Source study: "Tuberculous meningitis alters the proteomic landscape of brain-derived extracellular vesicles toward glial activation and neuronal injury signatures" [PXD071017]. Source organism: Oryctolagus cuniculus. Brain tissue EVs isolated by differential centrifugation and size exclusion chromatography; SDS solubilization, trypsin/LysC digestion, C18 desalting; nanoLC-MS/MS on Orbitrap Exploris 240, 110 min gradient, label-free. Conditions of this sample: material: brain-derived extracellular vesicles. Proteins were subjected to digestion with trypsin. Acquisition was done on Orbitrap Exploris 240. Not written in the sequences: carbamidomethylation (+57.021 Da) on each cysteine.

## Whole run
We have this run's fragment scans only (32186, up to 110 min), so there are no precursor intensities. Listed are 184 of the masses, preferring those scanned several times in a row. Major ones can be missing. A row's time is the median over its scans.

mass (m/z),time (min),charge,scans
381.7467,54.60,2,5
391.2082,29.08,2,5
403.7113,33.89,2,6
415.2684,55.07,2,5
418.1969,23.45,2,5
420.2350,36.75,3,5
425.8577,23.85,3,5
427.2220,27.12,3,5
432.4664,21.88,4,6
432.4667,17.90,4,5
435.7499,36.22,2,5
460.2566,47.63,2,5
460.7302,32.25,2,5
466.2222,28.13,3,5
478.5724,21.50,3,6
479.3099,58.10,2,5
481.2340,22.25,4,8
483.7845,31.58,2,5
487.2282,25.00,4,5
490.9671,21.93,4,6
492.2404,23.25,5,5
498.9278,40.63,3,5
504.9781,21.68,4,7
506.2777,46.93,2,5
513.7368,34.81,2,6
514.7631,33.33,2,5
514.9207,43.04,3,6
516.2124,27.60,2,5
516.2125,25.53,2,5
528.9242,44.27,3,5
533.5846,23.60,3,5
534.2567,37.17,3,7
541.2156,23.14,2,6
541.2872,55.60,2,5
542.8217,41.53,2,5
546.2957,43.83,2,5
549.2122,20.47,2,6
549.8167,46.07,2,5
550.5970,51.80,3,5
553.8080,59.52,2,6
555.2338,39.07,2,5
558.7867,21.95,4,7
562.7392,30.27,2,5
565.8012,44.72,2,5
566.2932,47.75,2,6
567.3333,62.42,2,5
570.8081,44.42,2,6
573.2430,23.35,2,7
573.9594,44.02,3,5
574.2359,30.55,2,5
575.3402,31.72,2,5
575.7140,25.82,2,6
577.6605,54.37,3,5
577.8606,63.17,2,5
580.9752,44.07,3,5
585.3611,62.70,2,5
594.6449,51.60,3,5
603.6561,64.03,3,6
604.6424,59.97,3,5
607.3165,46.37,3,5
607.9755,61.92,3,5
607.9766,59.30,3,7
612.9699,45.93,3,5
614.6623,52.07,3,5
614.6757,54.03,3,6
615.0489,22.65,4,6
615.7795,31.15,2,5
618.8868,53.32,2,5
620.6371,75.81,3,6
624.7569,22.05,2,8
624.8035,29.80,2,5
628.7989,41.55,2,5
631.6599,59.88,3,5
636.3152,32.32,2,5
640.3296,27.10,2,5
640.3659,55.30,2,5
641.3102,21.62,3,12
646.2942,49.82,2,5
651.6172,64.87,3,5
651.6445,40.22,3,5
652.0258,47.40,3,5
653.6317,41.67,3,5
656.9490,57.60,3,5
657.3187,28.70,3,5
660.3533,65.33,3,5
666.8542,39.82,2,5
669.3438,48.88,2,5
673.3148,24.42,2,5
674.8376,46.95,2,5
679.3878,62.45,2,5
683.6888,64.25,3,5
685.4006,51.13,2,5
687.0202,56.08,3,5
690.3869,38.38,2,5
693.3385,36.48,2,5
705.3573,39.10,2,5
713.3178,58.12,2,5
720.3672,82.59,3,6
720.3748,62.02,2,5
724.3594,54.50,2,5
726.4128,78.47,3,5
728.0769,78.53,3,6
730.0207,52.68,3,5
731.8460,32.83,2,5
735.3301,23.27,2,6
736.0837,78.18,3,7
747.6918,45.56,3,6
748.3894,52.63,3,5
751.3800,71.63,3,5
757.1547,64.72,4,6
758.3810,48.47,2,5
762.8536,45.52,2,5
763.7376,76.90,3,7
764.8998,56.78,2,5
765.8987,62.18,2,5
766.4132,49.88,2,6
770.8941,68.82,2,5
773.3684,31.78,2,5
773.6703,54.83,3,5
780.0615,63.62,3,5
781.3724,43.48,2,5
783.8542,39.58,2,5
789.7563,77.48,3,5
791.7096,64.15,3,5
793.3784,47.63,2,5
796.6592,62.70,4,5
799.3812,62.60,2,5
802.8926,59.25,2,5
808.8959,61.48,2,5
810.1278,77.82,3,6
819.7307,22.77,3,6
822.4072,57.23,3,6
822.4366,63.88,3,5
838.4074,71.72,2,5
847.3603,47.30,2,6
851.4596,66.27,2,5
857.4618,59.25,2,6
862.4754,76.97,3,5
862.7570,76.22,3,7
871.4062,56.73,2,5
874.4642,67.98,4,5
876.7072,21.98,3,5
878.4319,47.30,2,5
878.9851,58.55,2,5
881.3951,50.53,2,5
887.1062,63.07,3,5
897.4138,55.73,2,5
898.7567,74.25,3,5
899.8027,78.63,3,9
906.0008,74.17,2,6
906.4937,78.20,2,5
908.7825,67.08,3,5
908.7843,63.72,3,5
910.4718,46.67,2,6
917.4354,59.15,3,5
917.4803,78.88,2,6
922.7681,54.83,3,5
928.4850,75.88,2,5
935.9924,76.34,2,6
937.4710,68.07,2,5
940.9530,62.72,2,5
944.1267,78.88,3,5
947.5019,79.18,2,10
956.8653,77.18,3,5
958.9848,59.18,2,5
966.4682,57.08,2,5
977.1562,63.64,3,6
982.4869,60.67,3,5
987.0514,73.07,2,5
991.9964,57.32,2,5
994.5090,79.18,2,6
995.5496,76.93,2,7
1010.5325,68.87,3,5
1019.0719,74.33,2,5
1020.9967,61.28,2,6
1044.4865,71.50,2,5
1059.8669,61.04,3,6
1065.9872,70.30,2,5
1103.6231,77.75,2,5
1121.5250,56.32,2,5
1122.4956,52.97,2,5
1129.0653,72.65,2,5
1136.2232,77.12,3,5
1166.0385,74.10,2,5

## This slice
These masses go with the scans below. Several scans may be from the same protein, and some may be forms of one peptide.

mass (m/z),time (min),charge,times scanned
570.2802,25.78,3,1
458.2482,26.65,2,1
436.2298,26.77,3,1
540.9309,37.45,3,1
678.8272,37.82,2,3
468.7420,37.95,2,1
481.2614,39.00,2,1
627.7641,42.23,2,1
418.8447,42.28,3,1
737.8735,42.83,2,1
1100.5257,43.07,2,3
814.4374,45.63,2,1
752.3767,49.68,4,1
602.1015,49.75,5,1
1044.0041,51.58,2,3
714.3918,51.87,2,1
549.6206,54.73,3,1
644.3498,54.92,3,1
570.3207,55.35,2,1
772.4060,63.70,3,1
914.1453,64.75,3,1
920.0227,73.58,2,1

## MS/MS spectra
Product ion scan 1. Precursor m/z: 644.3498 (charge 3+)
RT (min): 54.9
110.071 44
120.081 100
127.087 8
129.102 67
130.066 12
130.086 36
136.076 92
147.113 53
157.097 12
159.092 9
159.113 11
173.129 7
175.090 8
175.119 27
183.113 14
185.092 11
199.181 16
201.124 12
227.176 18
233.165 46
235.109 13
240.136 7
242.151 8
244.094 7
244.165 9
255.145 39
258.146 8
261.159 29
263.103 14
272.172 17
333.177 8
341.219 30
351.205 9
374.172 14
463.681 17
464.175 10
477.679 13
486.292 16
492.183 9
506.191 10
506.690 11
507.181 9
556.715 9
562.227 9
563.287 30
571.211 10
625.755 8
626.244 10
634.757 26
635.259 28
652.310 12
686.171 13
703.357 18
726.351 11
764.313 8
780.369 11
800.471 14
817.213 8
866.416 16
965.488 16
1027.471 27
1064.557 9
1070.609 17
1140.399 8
ID: SPAASIVYDLNPSFKPPK 90%
Peaks accounted for: 120.081 imm F, 129.102 y1-H2O, 130.086 y1-NH3, 136.076 imm Y, 147.113 y1, 157.097 a2, 185.092 b2, 240.136 internal PAA, 244.165 y2, 341.219 y3, 800.471 y7
Probably co-isolated: FLSDVYPDGFK, 2+, precursor 644.32. Ions: 261.159 b2, 351.205 y3, 563.287 y5, 726.351 y6, 1027.471 y9

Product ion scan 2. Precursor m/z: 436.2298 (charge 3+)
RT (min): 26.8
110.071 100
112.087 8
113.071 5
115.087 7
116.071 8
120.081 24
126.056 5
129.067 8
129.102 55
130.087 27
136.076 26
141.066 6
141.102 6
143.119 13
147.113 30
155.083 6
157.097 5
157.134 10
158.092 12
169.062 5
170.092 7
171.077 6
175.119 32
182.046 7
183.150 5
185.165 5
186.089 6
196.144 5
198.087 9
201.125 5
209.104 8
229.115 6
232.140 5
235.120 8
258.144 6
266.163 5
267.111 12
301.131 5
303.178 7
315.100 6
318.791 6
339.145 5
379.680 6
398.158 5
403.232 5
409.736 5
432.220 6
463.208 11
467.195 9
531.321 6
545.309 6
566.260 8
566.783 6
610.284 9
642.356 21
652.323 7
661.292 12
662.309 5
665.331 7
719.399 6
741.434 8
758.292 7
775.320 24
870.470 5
ID: VAEHEVPLQER 99%
Peaks accounted for: 110.071 imm H, 112.087 imm R-NH3, 143.119 a2, 158.092 y1-NH3, 175.119 y1, 432.220 y3, 545.309 y4, 566.260 b5, 566.783 b10^2+, 642.356 y5, 665.331 b6, 741.434 y6, 870.470 y7

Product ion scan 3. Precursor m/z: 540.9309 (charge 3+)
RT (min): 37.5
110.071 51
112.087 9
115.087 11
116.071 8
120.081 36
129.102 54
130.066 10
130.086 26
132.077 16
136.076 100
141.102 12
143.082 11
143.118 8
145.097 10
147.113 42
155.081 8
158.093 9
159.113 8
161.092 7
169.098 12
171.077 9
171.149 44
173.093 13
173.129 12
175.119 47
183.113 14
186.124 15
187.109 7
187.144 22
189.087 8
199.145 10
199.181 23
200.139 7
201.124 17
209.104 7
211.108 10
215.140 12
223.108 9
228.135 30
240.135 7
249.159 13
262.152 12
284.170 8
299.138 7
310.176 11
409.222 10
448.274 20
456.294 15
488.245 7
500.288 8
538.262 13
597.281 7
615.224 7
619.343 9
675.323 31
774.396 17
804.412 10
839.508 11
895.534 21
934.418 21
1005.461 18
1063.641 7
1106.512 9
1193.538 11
ID: INVTSTACVHEFSR 99%
Peaks accounted for: 110.071 imm H, 112.087 imm R-NH3, 120.081 imm F, 158.093 y1-NH3, 175.119 y1, 200.139 a2, 211.108 b2-NH3, 228.135 b2, 262.152 y2, 310.176 b3-NH3, 409.222 y3, 538.262 y4, 597.281 y10^2+, 675.323 y5, 774.396 y6, 934.418 y7, 1005.461 y8, 1106.512 y9, 1193.538 y10

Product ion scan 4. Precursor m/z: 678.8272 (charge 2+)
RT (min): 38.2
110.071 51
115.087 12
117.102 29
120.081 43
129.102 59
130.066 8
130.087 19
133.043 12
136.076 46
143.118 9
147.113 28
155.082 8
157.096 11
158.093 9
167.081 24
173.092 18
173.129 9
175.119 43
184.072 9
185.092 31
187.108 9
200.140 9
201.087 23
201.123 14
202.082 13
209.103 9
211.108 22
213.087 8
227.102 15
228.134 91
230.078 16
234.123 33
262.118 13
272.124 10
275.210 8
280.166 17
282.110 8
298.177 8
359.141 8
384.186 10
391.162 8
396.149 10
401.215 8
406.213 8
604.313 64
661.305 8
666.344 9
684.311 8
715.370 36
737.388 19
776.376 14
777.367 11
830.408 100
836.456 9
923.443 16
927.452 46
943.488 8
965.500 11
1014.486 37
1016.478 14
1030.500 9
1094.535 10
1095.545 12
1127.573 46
ID: NDPSLPEPTCVK 99%
Peaks accounted for: 129.102 y1-H2O, 130.087 y1-NH3, 133.043 imm C(cam), 147.113 y1, 202.082 a2, 230.078 b2, 280.166 internal PSL-H2O, 298.177 internal PSL, 359.141 internal PTC, 396.149 b4-H2O, 406.213 y3, 604.313 y5, 830.408 y7, 943.488 y8, 1127.573 y10
Probably co-isolated: VQISPDSGGLPER, 2+, precursor 677.85. Ions: 175.119 y1, 228.134 b2, 401.215 y3, 715.370 y7, 927.452 y9, 1014.486 y10

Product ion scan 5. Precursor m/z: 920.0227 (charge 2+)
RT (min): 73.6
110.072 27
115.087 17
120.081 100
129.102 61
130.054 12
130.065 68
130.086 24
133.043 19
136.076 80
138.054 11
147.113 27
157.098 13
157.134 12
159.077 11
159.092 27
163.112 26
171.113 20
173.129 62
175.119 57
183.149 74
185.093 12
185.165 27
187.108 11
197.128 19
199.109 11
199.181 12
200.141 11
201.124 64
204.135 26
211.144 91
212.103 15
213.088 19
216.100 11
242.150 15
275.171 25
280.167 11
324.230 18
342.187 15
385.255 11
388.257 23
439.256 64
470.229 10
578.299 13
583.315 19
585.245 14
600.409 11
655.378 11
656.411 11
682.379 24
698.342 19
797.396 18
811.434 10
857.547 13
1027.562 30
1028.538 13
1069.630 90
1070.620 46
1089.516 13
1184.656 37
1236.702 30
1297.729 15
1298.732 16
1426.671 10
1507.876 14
ID: SLMPLLDPDSGLLVLAGK 99%
Peaks accounted for: 129.102 y1-H2O, 130.086 y1-NH3, 147.113 y1, 173.129 a2, 187.108 y2-NH3, 201.124 b2, 204.135 y2, 242.150 internal LAG, 275.171 y3, 324.230 internal PLL, 342.187 internal LMP, 388.257 y4, 439.256 internal PLLD, 470.229 internal PDSGL, 600.409 y6, 857.547 y9, 1069.630 y11, 1184.656 y12, 1297.729 y13, 1298.732 y13 isotope, 1507.876 y15

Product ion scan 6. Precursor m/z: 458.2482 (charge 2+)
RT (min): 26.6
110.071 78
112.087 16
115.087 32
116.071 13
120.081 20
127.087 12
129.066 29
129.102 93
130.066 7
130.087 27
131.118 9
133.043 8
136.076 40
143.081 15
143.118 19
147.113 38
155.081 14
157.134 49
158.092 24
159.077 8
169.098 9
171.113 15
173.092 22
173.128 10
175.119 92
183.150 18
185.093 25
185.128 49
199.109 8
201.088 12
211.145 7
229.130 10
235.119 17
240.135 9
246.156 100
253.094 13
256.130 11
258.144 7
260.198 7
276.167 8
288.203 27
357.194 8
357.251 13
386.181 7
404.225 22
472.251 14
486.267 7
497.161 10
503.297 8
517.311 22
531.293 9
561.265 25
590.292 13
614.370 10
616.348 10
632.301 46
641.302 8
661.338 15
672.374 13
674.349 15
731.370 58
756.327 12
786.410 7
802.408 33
ID: LAVAAEDAR 99%
Peaks accounted for: 112.087 imm R-NH3, 157.134 a2, 158.092 y1-NH3, 175.119 y1, 185.128 b2, 229.130 y2-NH3, 246.156 y2, 561.265 y5, 632.301 y6, 731.370 y7, 802.408 y8

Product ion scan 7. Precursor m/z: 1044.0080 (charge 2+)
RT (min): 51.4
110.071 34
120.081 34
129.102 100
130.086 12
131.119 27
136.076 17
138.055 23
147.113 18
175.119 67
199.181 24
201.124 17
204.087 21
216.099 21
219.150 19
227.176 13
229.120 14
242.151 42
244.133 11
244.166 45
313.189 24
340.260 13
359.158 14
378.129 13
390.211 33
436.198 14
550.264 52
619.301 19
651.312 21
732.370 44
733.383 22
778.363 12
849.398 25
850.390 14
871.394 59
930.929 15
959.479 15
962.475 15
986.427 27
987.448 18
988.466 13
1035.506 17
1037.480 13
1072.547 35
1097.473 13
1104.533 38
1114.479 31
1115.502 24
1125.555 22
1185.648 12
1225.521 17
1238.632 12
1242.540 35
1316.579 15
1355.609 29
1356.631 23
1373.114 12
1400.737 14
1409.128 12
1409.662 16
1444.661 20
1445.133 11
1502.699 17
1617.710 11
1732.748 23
ID: no confident match

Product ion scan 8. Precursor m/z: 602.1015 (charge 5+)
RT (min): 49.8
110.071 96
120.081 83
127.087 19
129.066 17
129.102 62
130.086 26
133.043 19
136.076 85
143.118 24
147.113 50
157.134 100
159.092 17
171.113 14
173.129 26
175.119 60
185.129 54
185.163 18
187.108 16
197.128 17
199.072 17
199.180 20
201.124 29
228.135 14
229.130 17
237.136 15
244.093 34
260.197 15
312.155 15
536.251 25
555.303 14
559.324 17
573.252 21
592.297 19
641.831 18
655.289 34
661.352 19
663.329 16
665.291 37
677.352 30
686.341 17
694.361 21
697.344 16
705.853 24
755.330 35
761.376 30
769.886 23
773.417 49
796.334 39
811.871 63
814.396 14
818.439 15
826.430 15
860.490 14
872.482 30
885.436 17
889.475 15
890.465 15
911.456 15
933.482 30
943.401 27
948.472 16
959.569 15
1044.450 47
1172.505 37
ID: GKEEELQAVQDQLQQVQEERDEHLK 99%
Peaks accounted for: 110.071 imm H, 129.102 y1-H2O, 130.086 y1-NH3, 147.113 y1, 260.197 y2, 312.155 y5-H2O^2+, 573.252 b5, 592.297 y9^2+, 641.831 y10^2+, 686.341 b6, 697.344 y11-NH3^2+, 705.853 y11^2+, 761.376 y12-NH3^2+, 769.886 y12^2+, 814.396 b7, 826.430 y13^2+, 885.436 b8, 890.465 y14^2+
Probably co-isolated: ALIAEHQTFMEEMTR, 3+, precursor 602.96. Ions: 175.119 y1, 185.129 b2, 536.251 y4, 796.334 y6, 943.401 y7, 1044.450 y8

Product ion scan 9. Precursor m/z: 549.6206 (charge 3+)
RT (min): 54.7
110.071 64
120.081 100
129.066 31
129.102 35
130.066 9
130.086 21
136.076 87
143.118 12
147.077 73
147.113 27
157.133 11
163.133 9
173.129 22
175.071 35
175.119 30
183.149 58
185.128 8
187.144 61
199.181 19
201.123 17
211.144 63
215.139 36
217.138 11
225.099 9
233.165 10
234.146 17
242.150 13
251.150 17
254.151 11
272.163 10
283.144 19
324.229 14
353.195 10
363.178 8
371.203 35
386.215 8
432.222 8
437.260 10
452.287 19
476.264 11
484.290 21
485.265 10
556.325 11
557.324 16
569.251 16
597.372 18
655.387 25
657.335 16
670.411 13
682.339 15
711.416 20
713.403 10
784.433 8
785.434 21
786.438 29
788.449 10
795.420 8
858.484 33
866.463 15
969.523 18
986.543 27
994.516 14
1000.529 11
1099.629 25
ID: LSPAFHQALLSFCR 99%
Peaks accounted for: 110.071 imm H, 120.081 imm F, 173.129 a2, 175.119 y1, 201.123 b2, 569.251 y4, 682.339 y5, 795.420 y6, 866.463 y7, 994.516 y8

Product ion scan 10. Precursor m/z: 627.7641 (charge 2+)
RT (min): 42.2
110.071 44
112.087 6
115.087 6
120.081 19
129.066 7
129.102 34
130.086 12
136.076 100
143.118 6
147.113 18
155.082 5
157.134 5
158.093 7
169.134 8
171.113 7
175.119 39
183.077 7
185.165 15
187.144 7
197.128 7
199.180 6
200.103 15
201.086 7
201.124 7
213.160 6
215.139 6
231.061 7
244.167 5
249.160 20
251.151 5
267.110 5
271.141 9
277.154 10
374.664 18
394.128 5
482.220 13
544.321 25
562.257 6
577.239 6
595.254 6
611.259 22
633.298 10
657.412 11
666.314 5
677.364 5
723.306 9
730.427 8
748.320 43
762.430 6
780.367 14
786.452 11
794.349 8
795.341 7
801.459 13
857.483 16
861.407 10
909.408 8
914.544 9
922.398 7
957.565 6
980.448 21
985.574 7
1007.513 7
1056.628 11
ID: DDYIHEFCR 99%
Peaks accounted for: 110.071 imm H, 112.087 imm R-NH3, 120.081 imm F, 136.076 imm Y, 158.093 y1-NH3, 175.119 y1, 231.061 b2, 374.664 y5^2+, 394.128 b3, 482.220 y3, 611.259 y4, 748.320 y5, 861.407 y6
Probably co-isolated: EQHEAQAQVAELGAQLR, 3+, precursor 626.65. Ions: 544.321 y5, 723.306 b6, 786.452 y7, 794.349 b7, 857.483 y8, 922.398 b8

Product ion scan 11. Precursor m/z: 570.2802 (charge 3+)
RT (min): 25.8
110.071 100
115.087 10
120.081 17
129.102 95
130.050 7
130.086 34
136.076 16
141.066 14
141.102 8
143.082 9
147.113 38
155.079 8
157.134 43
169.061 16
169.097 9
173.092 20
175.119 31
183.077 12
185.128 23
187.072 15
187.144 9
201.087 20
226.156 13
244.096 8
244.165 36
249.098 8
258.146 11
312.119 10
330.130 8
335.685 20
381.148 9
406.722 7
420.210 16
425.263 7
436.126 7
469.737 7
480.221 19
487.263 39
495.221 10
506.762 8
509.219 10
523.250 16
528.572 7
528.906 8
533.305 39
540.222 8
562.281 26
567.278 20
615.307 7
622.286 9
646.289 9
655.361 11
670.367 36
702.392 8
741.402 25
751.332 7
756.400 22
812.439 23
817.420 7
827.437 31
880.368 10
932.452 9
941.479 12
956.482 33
ID: HQDVPSLDDSKPSQR 99%
Peaks accounted for: 110.071 imm H, 175.119 y1, 249.098 b2-NH3, 381.148 b3, 480.221 b4, 487.263 y4, 495.221 b9-H2O^2+, 615.307 y11^2+, 646.289 b6-H2O, 702.392 y6, 817.420 y7, 932.452 y8
Probably co-isolated: ALEATTEHIR, 2+, precursor 570.80. Ions: 185.128 b2, 425.263 y3, 756.400 y6, 827.437 y7, 956.482 y8

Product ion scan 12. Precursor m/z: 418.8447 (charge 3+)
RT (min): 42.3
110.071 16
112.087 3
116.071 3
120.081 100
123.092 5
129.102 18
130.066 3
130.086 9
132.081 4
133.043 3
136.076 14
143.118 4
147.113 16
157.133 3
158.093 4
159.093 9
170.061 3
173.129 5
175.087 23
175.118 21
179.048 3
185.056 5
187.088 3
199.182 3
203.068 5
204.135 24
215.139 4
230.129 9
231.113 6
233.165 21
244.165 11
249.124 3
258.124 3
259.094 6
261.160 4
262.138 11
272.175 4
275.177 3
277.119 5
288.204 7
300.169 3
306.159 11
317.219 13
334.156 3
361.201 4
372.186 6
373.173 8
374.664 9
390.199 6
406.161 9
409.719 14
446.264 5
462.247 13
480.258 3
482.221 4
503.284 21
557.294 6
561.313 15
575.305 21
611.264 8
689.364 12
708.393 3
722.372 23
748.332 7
The same neutral mass as scan 10, in a different charge state and at about the same time. Recurring here: that scan's y1, y3, y4, y5 and y5^2+.
ID: DDYIHEFCR 99%
Peaks accounted for: 110.071 imm H, 112.087 imm R-NH3, 120.081 imm F, 133.043 imm C(cam), 136.076 imm Y, 158.093 y1-NH3, 175.118 y1, 203.068 a2, 374.664 y5^2+, 482.221 y3, 611.264 y4, 748.332 y5
Probably co-isolated: LFEELGK, 2+, precursor 418.23. Ions: 147.113 y1, 204.135 y2, 261.160 b2, 317.219 y3, 446.264 y4, 575.305 y5, 722.372 y6

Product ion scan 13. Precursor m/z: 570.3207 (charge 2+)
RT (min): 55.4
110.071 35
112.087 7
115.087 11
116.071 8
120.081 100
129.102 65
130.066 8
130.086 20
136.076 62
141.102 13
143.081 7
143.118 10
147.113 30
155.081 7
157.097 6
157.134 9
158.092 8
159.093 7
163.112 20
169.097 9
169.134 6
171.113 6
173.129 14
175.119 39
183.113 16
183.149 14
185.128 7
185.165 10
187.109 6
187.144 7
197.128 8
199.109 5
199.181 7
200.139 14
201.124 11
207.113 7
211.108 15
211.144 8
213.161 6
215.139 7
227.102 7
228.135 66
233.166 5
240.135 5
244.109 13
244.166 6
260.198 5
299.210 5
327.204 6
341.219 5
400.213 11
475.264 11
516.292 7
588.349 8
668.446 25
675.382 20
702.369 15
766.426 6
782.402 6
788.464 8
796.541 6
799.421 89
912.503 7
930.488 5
ID: LNIPWNNIR 99%
Peaks accounted for: 112.087 imm R-NH3, 158.092 y1-NH3, 159.093 imm W, 175.119 y1, 200.139 a2, 211.108 b2-NH3, 228.135 b2, 341.219 b3, 400.213 y6^2+, 516.292 y4, 702.369 y5, 782.402 y6-NH3, 799.421 y6, 912.503 y7

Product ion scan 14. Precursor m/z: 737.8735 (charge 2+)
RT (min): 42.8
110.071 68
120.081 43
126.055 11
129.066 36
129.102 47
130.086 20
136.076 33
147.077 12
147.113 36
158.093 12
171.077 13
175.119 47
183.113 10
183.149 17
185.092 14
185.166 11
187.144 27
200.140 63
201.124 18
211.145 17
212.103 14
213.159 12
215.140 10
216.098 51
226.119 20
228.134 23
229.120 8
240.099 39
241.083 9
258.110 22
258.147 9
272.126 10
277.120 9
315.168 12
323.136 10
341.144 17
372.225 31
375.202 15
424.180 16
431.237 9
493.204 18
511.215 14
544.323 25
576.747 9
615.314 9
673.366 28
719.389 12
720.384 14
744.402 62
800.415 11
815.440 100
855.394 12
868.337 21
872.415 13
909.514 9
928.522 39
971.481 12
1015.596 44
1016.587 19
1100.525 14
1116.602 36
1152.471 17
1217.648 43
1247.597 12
ID: EQTTSLAAELQQR 90%
Peaks accounted for: 158.093 y1-NH3, 175.119 y1, 240.099 b2-H2O, 241.083 b2-NH3, 258.110 b2, 272.126 internal AAE, 341.144 b3-H2O, 431.237 y3, 544.323 y4, 673.366 y5, 744.402 y6, 815.440 y7, 928.522 y8, 1116.602 y10, 1217.648 y11

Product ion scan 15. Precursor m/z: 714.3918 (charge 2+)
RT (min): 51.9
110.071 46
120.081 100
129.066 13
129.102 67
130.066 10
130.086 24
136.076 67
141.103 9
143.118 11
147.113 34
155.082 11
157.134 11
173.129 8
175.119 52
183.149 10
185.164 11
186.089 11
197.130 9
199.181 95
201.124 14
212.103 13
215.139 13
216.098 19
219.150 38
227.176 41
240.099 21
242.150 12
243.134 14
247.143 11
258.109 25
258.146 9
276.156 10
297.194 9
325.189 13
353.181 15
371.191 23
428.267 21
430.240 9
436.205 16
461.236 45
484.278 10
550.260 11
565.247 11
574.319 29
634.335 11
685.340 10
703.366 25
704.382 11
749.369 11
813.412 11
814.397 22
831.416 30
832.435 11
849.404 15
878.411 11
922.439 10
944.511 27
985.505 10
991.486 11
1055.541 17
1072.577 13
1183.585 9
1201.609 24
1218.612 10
ID: LLEQLQEIGQEK 99%
Peaks accounted for: 129.102 y1-H2O, 130.086 y1-NH3, 147.113 y1, 199.181 a2, 227.176 b2, 258.146 y2-H2O, 276.156 y2, 353.181 internal LEQ-H2O, 371.191 internal LEQ, 461.236 y4, 484.278 b4, 574.319 y5, 703.366 y6, 813.412 y7-H2O, 814.397 y7-NH3, 831.416 y7, 944.511 y8, 1055.541 y9-NH3, 1072.577 y9, 1183.585 y10-H2O, 1201.609 y10

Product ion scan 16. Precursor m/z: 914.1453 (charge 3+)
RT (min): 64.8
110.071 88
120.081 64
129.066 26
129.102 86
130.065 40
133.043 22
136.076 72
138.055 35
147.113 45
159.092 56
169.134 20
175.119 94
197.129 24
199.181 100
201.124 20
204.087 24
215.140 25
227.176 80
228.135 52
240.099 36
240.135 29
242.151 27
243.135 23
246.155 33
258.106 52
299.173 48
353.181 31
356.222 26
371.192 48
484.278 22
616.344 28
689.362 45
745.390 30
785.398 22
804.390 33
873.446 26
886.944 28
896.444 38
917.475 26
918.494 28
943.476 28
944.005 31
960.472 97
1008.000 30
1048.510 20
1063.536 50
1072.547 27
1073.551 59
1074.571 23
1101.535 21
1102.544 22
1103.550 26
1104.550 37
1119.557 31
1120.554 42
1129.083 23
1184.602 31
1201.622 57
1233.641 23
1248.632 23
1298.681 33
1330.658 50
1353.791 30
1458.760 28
ID: LLEQLQEIGQEKEQLSQELQEAR as its M+1 isotope 90% / LLEQLQ(+0.98)EIGQEKEQLSQELQEAR 10%
A deamidated peptide is hard to tell from a heavier isotope of the unmodified one.
Fragments explained for the first candidate: 175.119 y1, 199.181 a2, 227.176 b2, 246.155 y2, 299.173 internal IGQ, 353.181 internal LEQ-H2O, 356.222 b3, 371.192 internal LEQ, 484.278 b4, 616.344 y5, 745.390 y6, 785.398 y13-H2O^2+, 873.446 y7, 886.944 y15^2+, 943.476 y16^2+, 960.472 y8, 1008.000 y17^2+, 1063.536 y18-NH3^2+, 1073.551 y9, 1119.557 y19-H2O^2+, 1184.602 y10-NH3, 1201.622 y10, 1248.632 y21-NH3^2+, 1330.658 y11, 1458.760 y12

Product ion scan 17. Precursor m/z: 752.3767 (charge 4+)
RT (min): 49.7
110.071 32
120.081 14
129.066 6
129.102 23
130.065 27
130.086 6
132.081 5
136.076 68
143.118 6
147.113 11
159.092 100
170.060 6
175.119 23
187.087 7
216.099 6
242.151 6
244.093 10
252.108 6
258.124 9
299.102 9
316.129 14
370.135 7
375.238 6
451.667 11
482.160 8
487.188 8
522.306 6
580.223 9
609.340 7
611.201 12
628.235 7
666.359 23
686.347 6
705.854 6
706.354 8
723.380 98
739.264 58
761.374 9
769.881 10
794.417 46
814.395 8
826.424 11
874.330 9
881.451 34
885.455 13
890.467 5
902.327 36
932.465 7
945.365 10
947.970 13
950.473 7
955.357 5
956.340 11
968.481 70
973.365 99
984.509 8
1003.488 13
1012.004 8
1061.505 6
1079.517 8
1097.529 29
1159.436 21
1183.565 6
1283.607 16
Same neutral mass as scan 8, at another charge and at about the same time. Recurring here: that scan's b7, y1, y11^2+, y12^2+ and y13^2+.
ID: GKEEELQAVQDQLQQVQEERDEHLK 90%
Peaks accounted for: 110.071 imm H, 129.102 y1-H2O, 130.086 y1-NH3, 147.113 y1, 705.854 y11^2+, 706.354 y11^2+ isotope, 761.374 y12-NH3^2+, 769.881 y12^2+, 814.395 b7, 826.424 y13^2+, 881.451 y14-H2O^2+, 947.970 y15^2+, 984.509 b9, 1003.488 y16-NH3^2+, 1012.004 y16^2+, 1183.565 y9

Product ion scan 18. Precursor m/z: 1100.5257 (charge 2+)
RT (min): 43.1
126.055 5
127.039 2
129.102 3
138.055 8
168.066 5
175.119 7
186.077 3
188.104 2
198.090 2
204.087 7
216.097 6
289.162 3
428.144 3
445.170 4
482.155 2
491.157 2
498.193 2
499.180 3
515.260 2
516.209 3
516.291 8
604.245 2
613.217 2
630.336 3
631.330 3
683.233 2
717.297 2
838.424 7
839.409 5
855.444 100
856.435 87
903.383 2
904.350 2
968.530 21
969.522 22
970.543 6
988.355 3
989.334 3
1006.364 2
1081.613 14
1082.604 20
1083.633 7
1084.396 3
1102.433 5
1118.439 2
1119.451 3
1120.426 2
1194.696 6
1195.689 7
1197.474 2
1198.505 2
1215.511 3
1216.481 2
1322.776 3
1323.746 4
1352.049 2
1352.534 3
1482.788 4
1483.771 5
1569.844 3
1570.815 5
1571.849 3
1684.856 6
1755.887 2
ID: unknown

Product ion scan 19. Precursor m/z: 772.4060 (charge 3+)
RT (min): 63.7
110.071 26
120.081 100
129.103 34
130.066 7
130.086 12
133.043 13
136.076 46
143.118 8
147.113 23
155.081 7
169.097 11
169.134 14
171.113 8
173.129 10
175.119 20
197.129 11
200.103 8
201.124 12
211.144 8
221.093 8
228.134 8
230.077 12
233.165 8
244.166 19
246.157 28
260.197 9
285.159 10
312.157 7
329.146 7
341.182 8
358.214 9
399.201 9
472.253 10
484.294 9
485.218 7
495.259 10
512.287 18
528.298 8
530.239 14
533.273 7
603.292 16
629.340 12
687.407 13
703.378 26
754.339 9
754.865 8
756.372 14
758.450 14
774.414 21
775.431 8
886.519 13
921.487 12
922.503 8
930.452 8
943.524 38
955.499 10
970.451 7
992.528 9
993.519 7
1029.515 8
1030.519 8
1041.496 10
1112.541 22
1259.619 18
ID: YGATEPHTIAAFLGGAAAQEVIK 90%
Peaks accounted for: 110.071 imm H, 120.081 imm F, 129.103 y1-H2O, 130.086 y1-NH3, 136.076 imm Y, 147.113 y1, 200.103 internal GAA, 221.093 b2, 228.134 internal LGG, 260.197 y2, 329.146 internal AQE, 629.340 y13-NH3^2+, 687.407 y6, 758.450 y7, 943.524 y10, 970.451 b9, 1041.496 b10, 1112.541 b11, 1259.619 b12

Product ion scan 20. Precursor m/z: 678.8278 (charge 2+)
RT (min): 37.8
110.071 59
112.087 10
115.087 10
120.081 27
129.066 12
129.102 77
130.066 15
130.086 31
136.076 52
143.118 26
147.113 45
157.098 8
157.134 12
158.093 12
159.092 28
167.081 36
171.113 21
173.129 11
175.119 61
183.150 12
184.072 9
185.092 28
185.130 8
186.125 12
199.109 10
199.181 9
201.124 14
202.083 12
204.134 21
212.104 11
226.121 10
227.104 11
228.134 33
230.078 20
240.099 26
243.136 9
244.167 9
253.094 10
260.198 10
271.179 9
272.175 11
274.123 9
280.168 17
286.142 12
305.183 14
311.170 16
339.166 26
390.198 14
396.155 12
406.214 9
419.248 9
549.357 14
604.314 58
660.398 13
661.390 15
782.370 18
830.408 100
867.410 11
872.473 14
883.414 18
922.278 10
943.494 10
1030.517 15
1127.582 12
The same precursor as scan 4 and at about the same time. The peaks in common include scan 4's b2, y1, y3, y5, y7, y8 and y10.
ID: NDPSLPEPTCVK 99%
Peaks accounted for: 129.102 y1-H2O, 130.086 y1-NH3, 147.113 y1, 202.083 a2, 230.078 b2, 396.155 b4-H2O, 406.214 y3, 604.314 y5, 830.408 y7, 943.494 y8, 1030.517 y9, 1127.582 y10

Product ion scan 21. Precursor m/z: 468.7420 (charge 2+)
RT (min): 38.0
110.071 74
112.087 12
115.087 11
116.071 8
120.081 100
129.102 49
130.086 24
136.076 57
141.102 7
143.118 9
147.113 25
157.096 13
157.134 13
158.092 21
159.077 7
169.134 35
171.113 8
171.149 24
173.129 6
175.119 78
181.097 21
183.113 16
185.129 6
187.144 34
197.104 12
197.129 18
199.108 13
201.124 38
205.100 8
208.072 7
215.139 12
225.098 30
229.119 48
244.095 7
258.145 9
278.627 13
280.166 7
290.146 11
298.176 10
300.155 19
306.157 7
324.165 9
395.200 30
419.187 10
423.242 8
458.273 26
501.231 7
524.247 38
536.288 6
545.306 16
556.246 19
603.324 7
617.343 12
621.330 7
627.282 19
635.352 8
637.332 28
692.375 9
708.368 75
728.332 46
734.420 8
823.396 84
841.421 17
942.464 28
ID: IDALEGYR 99%
Peaks accounted for: 112.087 imm R-NH3, 136.076 imm Y, 158.092 y1-NH3, 175.119 y1, 201.124 a2, 229.119 b2, 300.155 b3, 395.200 y3, 524.247 y4, 637.332 y5, 708.368 y6, 823.396 y7

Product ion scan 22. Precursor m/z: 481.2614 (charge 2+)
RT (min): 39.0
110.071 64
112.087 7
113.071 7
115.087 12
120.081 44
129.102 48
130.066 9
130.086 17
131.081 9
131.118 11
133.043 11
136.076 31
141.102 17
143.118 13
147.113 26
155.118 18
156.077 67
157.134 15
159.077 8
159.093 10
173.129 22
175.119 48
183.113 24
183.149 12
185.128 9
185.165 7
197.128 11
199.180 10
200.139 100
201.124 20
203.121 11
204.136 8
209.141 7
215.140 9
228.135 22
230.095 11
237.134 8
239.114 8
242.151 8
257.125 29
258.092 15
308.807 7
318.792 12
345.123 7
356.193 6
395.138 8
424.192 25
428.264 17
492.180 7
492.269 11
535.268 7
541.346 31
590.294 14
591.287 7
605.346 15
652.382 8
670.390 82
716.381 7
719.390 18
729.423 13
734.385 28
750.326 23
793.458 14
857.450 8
ID: unknown

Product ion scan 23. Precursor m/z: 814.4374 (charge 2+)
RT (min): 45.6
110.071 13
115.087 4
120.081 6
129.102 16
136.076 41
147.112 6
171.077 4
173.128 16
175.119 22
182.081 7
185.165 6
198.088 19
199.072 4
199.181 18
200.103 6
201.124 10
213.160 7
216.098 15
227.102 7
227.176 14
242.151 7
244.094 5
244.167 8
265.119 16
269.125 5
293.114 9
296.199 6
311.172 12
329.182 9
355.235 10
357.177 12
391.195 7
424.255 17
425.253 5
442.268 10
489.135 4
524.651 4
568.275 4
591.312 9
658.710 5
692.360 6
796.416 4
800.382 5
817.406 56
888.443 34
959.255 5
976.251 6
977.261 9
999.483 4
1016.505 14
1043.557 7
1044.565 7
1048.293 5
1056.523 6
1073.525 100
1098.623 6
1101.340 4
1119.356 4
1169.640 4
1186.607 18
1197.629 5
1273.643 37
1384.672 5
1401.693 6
ID: LLQSIGQAPESISER 99%
Peaks accounted for: 173.128 internal SI-CO, 175.119 y1, 198.088 internal QS-H2O, 199.181 a2, 200.103 internal QA, 201.124 internal SI, 216.098 internal QS, 227.102 internal PE, 227.176 b2, 242.151 internal LQ, 311.172 internal LQS-H2O, 329.182 internal LQS, 355.235 b3, 391.195 y3, 424.255 b4-H2O, 442.268 b4, 591.312 y5, 800.382 y7-NH3, 817.406 y7, 888.443 y8, 999.483 y9-NH3, 1016.505 y9, 1073.525 y10, 1186.607 y11, 1273.643 y12, 1384.672 y13-NH3, 1401.693 y13

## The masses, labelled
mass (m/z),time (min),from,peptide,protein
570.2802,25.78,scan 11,HQDVPSLDDSKPSQR,AASDHPPT
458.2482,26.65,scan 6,LAVAAEDAR,CORO7
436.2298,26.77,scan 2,VAEHEVPLQER,a variant or close relative of RELCH
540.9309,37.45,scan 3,INVTSTACVHEFSR,RELCH
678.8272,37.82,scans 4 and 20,NDPSLPEPTCVK,NARS1
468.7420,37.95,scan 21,IDALEGYR,NARS1
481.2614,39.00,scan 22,unknown,-
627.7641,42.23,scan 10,DDYIHEFCR,NAE1
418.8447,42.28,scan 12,DDYIHEFCR,NAE1
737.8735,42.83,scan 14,EQTTSLAAELQQR,GRIPAP1
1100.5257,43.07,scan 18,unknown,-
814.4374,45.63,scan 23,LLQSIGQAPESISER,NAE1
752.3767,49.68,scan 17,GKEEELQAVQDQLQQVQEERDEHLK,GRIPAP1
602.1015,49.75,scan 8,GKEEELQAVQDQLQQVQEERDEHLK,GRIPAP1
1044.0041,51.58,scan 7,unknown,-
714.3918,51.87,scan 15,LLEQLQEIGQEK,GRIPAP1
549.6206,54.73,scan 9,LSPAFHQALLSFCR,RELCH
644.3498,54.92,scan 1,SPAASIVYDLNPSFKPPK,NARS1
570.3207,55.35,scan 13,LNIPWNNIR,AASDHPPT
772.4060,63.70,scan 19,YGATEPHTIAAFLGGAAAQEVIK,NAE1
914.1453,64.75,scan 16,LLEQLQEIGQEKEQLSQELQEAR as its M+1 isotope,GRIPAP1
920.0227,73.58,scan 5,SLMPLLDPDSGLLVLAGK,CORO7

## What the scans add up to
- Scans 1, 4, 20 and 21: 3 peptides of Asparagine--tRNA ligase, cytoplasmic (NARS1, G1SIV7). These scans cover residues 104-123 and 338-355 of its 518 residues.
- Scans 2, 3 and 9: 3 peptides of RAB11-binding protein RELCH (RELCH, G1SNM5) or of its close relatives.
- Scans 5 and 6: 2 peptides of Coronin (CORO7, G1SCT5). These scans cover residues 263-280 and 552-560 of its 1050 residues.
- Scans 8, 14, 15, 16 and 17: 4 peptides of GRIP1 associated protein 1 (GRIPAP1, G1TA80). These scans cover residues 356-368, 396-418 and 555-579 of its 801 residues.
- Scans 10, 12, 19 and 23: 3 peptides of NEDD8-activating enzyme E1 regulatory subunit (NAE1, G1SDK8). These scans cover residues 367-381 and 479-510 of its 537 residues.
- Scans 11 and 13: 2 peptides of L-aminoadipate-semialdehyde dehydrogenase-phosphopantetheinyl transferase (AASDHPPT, G1SCV9). These scans cover residues 75-83 and 253-267 of its 309 residues.